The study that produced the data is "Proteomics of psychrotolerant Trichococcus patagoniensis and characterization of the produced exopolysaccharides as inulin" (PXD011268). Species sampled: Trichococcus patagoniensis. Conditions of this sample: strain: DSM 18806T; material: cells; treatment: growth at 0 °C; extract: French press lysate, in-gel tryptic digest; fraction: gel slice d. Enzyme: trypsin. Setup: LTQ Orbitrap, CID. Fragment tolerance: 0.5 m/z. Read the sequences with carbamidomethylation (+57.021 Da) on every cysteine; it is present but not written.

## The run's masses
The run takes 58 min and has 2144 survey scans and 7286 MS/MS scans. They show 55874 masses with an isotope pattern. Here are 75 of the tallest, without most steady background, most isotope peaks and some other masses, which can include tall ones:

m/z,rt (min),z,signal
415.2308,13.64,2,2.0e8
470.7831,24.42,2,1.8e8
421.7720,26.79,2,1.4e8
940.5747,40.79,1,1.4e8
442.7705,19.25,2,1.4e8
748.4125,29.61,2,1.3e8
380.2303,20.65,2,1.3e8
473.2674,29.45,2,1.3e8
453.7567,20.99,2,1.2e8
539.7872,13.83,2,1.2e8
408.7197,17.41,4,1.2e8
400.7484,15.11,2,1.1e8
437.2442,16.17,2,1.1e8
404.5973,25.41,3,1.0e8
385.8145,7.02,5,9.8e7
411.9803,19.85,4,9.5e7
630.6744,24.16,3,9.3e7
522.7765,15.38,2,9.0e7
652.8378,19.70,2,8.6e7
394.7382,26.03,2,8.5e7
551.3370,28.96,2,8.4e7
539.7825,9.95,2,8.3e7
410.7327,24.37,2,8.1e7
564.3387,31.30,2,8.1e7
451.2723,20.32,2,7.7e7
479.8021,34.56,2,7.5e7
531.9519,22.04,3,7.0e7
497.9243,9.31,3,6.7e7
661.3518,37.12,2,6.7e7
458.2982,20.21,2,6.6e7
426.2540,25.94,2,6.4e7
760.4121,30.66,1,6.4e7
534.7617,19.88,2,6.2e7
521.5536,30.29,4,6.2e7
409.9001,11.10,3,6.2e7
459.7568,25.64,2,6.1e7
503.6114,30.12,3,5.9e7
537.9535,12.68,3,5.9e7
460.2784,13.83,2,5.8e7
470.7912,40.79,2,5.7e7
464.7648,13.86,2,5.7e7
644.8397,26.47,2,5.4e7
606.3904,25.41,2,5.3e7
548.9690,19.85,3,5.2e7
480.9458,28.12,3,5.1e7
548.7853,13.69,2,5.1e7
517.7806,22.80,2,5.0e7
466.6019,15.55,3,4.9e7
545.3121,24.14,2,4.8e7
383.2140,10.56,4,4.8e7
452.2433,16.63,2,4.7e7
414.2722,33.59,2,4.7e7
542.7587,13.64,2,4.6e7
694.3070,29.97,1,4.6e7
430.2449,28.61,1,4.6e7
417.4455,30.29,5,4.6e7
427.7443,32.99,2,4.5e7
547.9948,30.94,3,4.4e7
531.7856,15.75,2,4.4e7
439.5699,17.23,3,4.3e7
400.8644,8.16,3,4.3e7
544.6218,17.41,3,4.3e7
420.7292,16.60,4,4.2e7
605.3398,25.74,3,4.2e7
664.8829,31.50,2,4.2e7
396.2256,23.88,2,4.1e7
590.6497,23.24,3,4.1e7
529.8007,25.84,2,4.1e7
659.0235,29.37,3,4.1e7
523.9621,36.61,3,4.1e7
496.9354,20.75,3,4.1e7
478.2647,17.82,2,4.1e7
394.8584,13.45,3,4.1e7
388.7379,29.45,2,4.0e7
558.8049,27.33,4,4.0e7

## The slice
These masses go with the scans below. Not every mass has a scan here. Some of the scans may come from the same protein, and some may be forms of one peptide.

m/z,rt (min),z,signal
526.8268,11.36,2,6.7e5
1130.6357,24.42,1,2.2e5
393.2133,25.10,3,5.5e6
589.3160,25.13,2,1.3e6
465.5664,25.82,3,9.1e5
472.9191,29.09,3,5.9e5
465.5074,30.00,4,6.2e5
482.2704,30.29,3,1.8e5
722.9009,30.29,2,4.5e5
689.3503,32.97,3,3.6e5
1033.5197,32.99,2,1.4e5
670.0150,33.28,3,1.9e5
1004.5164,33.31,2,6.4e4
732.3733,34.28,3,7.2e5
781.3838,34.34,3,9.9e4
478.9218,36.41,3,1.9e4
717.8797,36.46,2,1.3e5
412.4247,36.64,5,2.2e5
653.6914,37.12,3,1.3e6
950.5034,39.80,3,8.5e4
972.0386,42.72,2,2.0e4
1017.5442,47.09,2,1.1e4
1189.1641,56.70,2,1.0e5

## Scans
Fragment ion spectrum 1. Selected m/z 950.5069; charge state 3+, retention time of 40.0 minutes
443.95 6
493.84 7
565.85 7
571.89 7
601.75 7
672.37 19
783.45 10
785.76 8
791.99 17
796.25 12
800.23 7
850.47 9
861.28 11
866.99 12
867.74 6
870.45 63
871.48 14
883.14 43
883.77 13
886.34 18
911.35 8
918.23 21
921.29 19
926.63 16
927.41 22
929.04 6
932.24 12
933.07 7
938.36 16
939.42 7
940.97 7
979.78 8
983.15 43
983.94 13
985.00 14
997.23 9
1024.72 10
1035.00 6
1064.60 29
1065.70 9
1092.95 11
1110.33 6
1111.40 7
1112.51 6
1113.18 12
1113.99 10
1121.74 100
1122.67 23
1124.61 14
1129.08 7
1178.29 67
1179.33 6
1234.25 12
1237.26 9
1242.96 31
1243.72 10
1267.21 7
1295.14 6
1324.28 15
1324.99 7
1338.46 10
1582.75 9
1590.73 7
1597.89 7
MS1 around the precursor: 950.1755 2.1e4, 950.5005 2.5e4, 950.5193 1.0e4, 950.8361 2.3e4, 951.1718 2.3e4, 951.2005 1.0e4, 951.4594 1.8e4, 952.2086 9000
Suggested sequence: SNYEINYIIRPNIEEEAKAELIAR picked at isotope +1 - confident
Annotation:
- y6, 672.37
- y14, 1582.75
- y14++, 791.99
- y15++, 870.45
- y16++, 926.63
- y17++, 983.15
- y18++, 1064.60
- y19++, 1121.74
- y20++, 1178.29
- y21++, 1242.96
- y22++, 1324.28
- y22+++, 883.14
- y23+++, 921.29
- b13, 1590.73
- b13++, 796.25
- b19++, 1124.61

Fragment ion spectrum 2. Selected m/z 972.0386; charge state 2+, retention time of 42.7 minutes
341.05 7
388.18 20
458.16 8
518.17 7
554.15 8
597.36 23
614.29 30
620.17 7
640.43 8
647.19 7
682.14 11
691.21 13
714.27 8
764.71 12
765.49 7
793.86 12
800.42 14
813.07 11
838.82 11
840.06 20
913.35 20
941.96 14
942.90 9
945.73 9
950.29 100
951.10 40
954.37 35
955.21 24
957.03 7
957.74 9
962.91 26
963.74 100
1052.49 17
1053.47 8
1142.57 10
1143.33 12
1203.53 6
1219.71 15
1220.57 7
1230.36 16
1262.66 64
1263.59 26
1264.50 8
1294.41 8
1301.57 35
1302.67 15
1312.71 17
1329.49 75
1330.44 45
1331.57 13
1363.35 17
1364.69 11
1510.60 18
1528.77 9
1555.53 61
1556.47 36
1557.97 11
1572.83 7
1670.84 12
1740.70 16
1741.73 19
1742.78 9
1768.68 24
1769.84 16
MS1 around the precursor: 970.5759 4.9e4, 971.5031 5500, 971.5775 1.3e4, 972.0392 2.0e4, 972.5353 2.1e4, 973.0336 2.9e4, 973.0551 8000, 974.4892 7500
Suggested sequence: GIMNFTPIRLSVPENVR - confident
Annotation:
- y3, 388.18
- y5, 614.29
- y7, 800.42
- y8, 913.35
- y11++, 640.43
- y12++, 691.21
- b10, 1143.33
- b11, 1230.36
- b12, 1329.49
- b14, 1555.53
- b16, 1768.68
- y9-NH3, 1052.49
- y13-NH3, 1510.60
- b6-NH3, 647.19
- precursor-H2O++, 962.91
- precursor-NH3++, 963.74
- y9-NH3 isotope, 1053.47
- b12 isotope, 1330.44
- b14 isotope, 1556.47
- b16 isotope, 1769.84

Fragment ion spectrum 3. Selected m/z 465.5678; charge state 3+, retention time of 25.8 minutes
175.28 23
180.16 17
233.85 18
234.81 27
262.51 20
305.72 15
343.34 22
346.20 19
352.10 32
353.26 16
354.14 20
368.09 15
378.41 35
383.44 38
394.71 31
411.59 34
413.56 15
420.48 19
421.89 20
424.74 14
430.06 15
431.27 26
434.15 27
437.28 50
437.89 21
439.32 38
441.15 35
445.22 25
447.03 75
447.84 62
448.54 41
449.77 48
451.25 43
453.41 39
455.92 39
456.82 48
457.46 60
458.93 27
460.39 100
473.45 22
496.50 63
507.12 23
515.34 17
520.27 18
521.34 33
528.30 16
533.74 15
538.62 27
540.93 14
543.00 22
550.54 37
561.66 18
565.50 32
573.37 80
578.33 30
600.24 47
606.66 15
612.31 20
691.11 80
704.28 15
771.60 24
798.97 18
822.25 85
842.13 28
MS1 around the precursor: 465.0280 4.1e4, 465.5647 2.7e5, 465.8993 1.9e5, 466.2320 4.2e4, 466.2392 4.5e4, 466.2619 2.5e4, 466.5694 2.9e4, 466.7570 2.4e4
Suggested sequence: unidentified

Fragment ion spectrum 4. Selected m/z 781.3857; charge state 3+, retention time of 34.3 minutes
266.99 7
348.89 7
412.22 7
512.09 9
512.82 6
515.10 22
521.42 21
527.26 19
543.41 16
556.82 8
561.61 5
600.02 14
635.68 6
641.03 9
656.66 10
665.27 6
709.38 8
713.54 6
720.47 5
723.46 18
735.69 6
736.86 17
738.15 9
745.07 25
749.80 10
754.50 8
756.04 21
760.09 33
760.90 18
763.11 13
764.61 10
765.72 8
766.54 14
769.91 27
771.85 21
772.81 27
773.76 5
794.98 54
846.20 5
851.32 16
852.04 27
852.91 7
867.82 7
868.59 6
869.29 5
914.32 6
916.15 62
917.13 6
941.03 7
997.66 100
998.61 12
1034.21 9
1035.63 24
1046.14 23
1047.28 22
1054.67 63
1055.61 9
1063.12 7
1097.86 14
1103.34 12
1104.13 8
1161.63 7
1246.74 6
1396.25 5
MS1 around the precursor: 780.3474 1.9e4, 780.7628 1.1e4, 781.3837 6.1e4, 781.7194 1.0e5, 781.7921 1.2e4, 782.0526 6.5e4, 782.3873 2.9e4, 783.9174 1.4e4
Suggested sequence: M(ox)SNYEINYIIRPNIEEEAK - confident
Annotation:
- y9++, 543.41
- y10++, 600.02
- y11++, 656.66
- y12++, 738.15
- y13++, 794.98
- y15++, 916.15
- y16++, 997.66
- y17++, 1054.67
- b4, 512.09
- b5, 641.03
- b6, 754.50
- b12++, 756.04
- b14++, 869.29
- b17++, 1063.12
- b7-NH3 or y14++, 851.32

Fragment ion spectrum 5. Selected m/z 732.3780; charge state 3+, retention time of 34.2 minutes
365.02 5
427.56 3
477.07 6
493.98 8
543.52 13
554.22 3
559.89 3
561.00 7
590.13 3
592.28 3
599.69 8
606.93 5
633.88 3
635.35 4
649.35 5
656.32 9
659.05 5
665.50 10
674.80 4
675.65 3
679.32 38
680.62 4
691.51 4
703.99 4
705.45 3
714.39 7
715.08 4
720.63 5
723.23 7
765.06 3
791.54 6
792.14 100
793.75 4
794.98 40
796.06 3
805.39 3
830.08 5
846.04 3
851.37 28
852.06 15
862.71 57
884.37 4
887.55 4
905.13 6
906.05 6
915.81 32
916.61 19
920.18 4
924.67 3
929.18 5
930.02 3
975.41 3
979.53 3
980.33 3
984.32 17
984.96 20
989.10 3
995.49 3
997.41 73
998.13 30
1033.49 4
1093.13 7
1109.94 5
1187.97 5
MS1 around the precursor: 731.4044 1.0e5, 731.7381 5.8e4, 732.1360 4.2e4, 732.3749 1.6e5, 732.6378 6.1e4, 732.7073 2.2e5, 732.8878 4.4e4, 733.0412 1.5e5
Against scan 4, this peptide measures about 147.02 Da lighter. Shared peaks include that scan's y9++, y10++, y11++, y13++ and y15++. Shifted by that mass: that scan's b4 to 365.02 (b3 here).
Suggested sequence: SNYEINYIIRPNIEEEAK - confident
Annotation:
- y9++, 543.52
- y10++, 599.69
- y11++, 656.32
- y13++, 794.98
- y15++, 915.81
- y16+++, 665.50
- b3, 365.02
- b7, 884.37
- b10++, 633.88
- y14++ or b14-H2O++, 851.37
- b8 or y16++, 997.41

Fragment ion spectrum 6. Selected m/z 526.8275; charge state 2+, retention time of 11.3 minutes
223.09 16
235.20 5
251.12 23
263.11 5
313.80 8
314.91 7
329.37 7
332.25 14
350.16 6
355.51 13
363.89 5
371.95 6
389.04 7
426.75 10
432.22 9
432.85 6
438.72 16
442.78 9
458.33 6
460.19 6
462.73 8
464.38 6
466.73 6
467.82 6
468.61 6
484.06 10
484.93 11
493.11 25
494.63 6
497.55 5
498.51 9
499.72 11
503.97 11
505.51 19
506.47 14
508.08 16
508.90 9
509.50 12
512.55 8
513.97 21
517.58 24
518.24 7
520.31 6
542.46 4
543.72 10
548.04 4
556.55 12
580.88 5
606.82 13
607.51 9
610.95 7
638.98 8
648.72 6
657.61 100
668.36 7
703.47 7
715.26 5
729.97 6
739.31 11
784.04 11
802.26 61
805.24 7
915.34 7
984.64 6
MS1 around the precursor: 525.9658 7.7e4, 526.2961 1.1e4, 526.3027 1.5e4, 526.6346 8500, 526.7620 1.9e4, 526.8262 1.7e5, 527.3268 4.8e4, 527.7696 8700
Suggested sequence: HIVVKVETK - fairly confident
Annotation:
- y6, 703.47
- y7, 802.26
- b2, 251.12
- b3, 350.16
- b3-H2O, 332.25
- a2, 223.09

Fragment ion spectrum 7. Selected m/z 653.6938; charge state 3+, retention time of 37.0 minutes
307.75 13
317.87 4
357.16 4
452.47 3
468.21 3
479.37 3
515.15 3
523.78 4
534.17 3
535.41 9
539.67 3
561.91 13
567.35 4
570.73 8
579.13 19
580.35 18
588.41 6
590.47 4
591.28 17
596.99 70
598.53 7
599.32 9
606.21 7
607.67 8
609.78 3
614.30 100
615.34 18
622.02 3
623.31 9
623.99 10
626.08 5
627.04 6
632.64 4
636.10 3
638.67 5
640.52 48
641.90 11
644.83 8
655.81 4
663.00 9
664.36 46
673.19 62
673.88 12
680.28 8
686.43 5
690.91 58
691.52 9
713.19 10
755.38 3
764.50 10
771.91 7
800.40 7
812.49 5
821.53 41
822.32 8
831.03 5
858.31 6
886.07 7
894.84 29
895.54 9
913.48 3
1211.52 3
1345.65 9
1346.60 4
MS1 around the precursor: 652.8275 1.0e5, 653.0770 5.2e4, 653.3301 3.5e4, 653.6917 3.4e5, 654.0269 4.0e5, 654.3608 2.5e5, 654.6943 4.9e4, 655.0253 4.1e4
Against scan 2, the neutral mass is about 16.00 Da heavier. Recurring here: that scan's y5, y7, y8, y11++ and y12++. Moved by the same mass: scan 2's b12 to 1345.65.
Suggested sequence: GIM(ox)NFTPIRLSVPENVR - confident
Annotation:
- y5, 614.30
- y5++, 307.75
- y6, 713.19
- y7, 800.40
- y8, 913.48
- y9++, 535.41
- y11++, 640.52
- y12++, 690.91
- y13++, 764.50
- y14++, 821.53
- y15++, 894.84
- y15+++, 596.99
- b3, 317.87
- b5, 579.13
- b6, 680.28
- b9++, 523.78
- b11++, 623.99
- b12, 1345.65
- b12++, 673.19
- b12-H2O++, 664.36
- y5 isotope, 615.34
- b12 isotope, 1346.60

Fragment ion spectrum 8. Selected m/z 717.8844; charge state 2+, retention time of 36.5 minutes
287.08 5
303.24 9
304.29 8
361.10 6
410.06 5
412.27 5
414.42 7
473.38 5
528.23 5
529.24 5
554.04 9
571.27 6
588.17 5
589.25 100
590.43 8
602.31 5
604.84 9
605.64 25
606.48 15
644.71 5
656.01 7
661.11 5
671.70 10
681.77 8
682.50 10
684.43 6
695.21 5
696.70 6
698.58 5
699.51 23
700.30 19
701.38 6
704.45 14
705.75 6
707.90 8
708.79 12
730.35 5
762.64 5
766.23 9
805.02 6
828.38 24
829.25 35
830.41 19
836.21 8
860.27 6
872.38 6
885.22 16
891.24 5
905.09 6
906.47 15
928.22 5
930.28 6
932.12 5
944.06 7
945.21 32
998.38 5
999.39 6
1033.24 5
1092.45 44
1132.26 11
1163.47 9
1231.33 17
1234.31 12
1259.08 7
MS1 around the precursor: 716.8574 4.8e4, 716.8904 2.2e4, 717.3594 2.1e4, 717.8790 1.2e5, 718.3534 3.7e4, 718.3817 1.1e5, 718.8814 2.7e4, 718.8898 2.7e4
Suggested sequence: ISAAFDIDEAVVGK - confident
Annotation:
- y3, 303.24
- y6, 602.31
- y9, 945.21
- y10, 1092.45
- y11, 1163.47
- y12, 1234.31
- y13++, 661.11
- b6, 604.84
- b10, 1033.24
- b11, 1132.26
- b12, 1231.33
- y9-NH3, 928.22
- precursor-H2O++, 708.79

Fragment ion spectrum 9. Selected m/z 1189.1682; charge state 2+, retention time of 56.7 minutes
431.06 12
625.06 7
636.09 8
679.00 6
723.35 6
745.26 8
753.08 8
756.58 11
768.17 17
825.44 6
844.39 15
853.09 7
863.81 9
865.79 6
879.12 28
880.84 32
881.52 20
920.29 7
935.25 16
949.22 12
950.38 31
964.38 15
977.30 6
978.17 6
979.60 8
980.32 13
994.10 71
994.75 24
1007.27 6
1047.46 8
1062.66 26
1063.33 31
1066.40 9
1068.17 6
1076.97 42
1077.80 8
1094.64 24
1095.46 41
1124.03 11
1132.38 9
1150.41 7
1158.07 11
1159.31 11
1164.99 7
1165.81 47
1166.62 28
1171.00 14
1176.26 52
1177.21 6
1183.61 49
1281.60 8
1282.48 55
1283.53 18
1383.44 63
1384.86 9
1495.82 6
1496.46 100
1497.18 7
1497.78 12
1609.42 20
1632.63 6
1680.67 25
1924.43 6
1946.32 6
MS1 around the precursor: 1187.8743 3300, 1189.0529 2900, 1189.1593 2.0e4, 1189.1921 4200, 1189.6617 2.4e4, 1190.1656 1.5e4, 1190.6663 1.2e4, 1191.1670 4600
Suggested sequence: IQQIDVAILTVPLEVAQDAANR - confident
Annotation:
- y4, 431.06
- y7, 745.26
- y8, 844.39
- y11, 1183.61
- y12, 1282.48
- y13, 1383.44
- y14, 1496.46
- y15, 1609.42
- y16, 1680.67
- y21++, 1132.38
- b7, 768.17
- b9, 994.10
- b10, 1095.46
- b15, 1632.63
- b6-H2O, 679.00
- b9-NH3, 977.30
- b8 or y17-H2O++, 881.52
- y12 isotope, 1283.53

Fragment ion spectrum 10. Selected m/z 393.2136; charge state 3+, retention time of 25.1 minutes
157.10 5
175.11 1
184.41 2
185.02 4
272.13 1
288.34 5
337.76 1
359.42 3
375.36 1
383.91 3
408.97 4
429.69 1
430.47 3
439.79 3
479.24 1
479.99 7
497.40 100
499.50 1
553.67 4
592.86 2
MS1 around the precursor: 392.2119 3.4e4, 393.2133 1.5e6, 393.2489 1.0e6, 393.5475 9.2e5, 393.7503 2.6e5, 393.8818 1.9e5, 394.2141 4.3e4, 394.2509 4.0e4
Suggested sequence: AIDEFDRLAK - fairly confident
Annotation:
- y7++, 439.79
- y8++, 497.40
- y9++, 553.67
- b2, 185.02
- a2, 157.10

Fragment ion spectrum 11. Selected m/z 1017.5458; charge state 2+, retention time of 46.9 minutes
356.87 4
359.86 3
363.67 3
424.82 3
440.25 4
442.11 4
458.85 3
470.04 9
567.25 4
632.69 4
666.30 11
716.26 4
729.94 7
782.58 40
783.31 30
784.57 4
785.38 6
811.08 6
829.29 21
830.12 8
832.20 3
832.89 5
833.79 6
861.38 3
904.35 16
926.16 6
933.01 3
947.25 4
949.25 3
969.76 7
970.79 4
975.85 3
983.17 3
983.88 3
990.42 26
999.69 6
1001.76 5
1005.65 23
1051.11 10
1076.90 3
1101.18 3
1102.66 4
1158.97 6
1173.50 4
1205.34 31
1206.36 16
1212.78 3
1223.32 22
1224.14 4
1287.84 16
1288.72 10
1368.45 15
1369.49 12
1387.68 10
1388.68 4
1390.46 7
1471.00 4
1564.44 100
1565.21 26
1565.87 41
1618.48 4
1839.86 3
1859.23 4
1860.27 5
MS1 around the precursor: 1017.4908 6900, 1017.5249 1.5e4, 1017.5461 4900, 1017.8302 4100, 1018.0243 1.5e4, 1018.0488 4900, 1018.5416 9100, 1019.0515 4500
Suggested sequence: ILSGVPVYPMSDMVEQLR - fairly confident
Annotation:
- y10, 1205.34
- y11, 1368.45
- y13, 1564.44
- y13++, 782.58
- y14++, 832.20
- y16++, 904.35
- b5, 470.04
- b6, 567.25
- b7, 666.30
- b8, 829.29
- b9, 926.16
- b13, 1390.46
- b15, 1618.48
- a5, 442.11
- b8 isotope, 830.12
- y10 isotope, 1206.36
- y11 isotope, 1369.49

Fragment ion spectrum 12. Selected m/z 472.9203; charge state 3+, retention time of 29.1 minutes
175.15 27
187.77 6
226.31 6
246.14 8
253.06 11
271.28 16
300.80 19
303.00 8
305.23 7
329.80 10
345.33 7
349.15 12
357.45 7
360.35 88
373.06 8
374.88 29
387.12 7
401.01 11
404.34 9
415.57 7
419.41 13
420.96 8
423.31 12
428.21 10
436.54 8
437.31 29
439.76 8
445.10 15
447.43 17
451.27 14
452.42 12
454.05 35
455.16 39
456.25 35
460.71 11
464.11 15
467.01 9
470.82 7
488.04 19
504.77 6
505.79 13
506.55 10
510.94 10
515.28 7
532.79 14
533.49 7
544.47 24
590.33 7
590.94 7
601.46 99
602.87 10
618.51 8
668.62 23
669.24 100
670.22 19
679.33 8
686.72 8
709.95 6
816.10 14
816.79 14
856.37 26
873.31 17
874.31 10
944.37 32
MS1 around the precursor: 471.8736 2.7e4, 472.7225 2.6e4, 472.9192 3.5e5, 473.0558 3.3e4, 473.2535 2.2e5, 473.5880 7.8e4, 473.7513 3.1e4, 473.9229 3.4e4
Suggested sequence: RDFSYFGALGKR - confident
Annotation:
- y1, 175.15
- y3, 360.35
- y5, 544.47
- y6, 601.46
- y7++, 374.88
- y11+++, 420.96
- b3, 419.41
- b5, 669.24
- b7, 873.31
- b7++, 437.31
- b8, 944.37
- y4-H2O, 455.16
- precursor-H2O+++, 467.01
- b5 isotope, 670.22
- b7 isotope, 874.31

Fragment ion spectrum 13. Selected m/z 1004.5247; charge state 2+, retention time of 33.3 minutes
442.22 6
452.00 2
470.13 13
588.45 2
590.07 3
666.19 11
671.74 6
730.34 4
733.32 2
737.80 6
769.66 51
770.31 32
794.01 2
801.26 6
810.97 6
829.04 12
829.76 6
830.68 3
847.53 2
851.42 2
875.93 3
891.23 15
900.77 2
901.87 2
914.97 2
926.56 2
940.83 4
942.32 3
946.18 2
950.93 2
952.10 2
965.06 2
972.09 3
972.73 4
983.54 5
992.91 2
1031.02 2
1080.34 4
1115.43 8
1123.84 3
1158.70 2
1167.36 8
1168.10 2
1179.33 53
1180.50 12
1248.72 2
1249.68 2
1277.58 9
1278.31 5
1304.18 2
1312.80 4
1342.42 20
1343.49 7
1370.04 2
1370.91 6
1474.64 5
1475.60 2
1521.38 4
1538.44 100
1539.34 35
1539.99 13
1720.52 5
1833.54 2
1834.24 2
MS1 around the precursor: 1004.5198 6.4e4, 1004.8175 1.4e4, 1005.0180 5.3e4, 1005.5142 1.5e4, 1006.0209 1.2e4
Suggested sequence: ILSGVPVYPM(ox)SDM(ox)VAQLR - confident
Annotation:
- y6, 733.32
- y10, 1179.33
- y10++, 590.07
- y11, 1342.42
- y11++, 671.74
- y13, 1538.44
- y13++, 769.66
- y16++, 891.23
- b5, 470.13
- b7, 666.19
- b8, 829.04
- b16, 1720.52
- b17, 1833.54
- b5-H2O, 452.00
- a5, 442.22
- a8, 801.26
- y10 isotope, 1180.50
- y11 isotope, 1343.49
- y13 isotope, 1539.34

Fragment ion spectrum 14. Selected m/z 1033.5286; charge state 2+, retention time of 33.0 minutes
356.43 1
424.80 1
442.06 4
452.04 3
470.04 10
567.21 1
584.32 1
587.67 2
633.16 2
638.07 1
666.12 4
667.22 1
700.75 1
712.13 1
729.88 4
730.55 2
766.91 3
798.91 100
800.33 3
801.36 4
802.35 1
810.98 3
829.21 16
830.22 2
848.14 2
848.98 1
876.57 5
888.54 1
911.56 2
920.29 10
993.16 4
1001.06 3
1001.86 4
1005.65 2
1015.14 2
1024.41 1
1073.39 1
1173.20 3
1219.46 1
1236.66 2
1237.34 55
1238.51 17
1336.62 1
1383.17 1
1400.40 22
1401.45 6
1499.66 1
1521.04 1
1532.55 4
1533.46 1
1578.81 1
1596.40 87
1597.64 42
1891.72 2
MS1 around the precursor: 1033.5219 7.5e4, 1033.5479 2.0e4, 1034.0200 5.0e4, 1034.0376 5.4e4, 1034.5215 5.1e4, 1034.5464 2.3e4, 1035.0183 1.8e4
Compared with scan 11, the neutral mass is about 31.97 Da heavier. Shared peaks include that scan's b5, b7 and b8. Moved by the same mass, divided by the ion's charge: that scan's y10 to 1237.34, y11 to 1400.40, y13 to 1596.40, y13++ to 798.91, y14++ to 848.14.
Suggested sequence: ILSGVPVYPM(ox)SDM(ox)VEQLR - confident
Annotation:
- y8, 993.16
- y10, 1237.34
- y11, 1400.40
- y13, 1596.40
- y13++, 798.91
- y14++, 848.14
- y15++, 876.57
- y16++, 920.29
- b5, 470.04
- b7, 666.12
- b8, 829.21
- b17, 1891.72
- b5-H2O, 452.04
- a5, 442.06
- a8, 801.36
- b7 isotope, 667.22
- b8 isotope, 830.22
- y10 isotope, 1238.51
- y11 isotope, 1401.45

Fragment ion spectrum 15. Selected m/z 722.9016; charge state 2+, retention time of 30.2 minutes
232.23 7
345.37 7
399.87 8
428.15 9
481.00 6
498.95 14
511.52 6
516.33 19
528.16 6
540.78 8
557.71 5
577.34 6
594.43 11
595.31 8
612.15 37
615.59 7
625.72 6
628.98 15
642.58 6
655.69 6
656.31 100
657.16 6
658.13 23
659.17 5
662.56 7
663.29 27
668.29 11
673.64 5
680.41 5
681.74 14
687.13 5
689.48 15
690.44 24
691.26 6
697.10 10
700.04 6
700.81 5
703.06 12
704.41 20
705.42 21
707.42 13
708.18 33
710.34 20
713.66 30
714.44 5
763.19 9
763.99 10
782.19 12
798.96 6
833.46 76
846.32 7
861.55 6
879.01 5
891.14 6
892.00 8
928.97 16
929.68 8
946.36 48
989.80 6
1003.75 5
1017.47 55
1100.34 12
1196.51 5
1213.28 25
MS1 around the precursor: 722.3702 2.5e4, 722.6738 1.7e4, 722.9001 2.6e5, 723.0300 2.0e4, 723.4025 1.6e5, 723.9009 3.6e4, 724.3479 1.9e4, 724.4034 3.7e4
Suggested sequence: LTNVALIGM(ox)GNLGR - confident
Annotation:
- y5, 516.33
- y6, 663.29
- y8, 833.46
- y9, 946.36
- y10, 1017.47
- b4, 428.15
- b6, 612.15
- b8, 782.19
- b11, 1100.34
- y7-NH3, 703.06
- b5-H2O, 481.00
- b7-H2O, 707.42
- b7-NH3, 708.18
- b12-NH3, 1196.51
- b5 or y5-NH3, 498.95
- b12 or y12-NH3, 1213.28
- precursor-H2O++, 713.66

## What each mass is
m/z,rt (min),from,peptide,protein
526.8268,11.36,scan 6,HIVVKVETK,rpsF
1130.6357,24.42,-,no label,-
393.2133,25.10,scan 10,AIDEFDRLAK,rpsF
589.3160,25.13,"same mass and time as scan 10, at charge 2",AIDEFDRLAK,rpsF
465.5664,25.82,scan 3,no label,-
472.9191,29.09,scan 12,RDFSYFGALGKR,rex
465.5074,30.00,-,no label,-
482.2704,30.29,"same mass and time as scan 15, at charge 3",LTNVALIGM(ox)GNLGR,a variant or close relative of rex
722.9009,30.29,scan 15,LTNVALIGM(ox)GNLGR,a variant or close relative of rex
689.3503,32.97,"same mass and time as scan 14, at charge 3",ILSGVPVYPM(ox)SDM(ox)VEQLR,rex
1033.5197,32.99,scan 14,ILSGVPVYPM(ox)SDM(ox)VEQLR,rex
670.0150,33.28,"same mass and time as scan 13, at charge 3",ILSGVPVYPM(ox)SDM(ox)VAQLR,a variant or close relative of rex
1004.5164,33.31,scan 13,ILSGVPVYPM(ox)SDM(ox)VAQLR,a variant or close relative of rex
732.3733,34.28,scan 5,SNYEINYIIRPNIEEEAK,rpsF
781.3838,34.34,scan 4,M(ox)SNYEINYIIRPNIEEEAK,rpsF
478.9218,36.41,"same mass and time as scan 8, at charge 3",ISAAFDIDEAVVGK,a variant or close relative of rex
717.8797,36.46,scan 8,ISAAFDIDEAVVGK,a variant or close relative of rex
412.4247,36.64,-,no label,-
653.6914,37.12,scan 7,GIM(ox)NFTPIRLSVPENVR,rex
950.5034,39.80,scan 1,SNYEINYIIRPNIEEEAKAELIAR picked at isotope +1,rpsF
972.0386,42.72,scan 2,GIMNFTPIRLSVPENVR,rex
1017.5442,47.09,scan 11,ILSGVPVYPMSDMVEQLR,rex
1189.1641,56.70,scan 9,IQQIDVAILTVPLEVAQDAANR,rex

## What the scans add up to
- Scans 1, 4, 5, 6 and 10: 5 peptides of Small ribosomal subunit protein bS6 (rpsF, A0A2T5IIK8). These scans cover residues 1-25, 72-81 and 89-97 of its 97 residues.
- Scans 2, 7, 8, 9, 11, 12, 13, 14 and 15: 7 peptides of Redox-sensing transcriptional repressor Rex (rex, A0A2T5I8B5) or of its close relatives.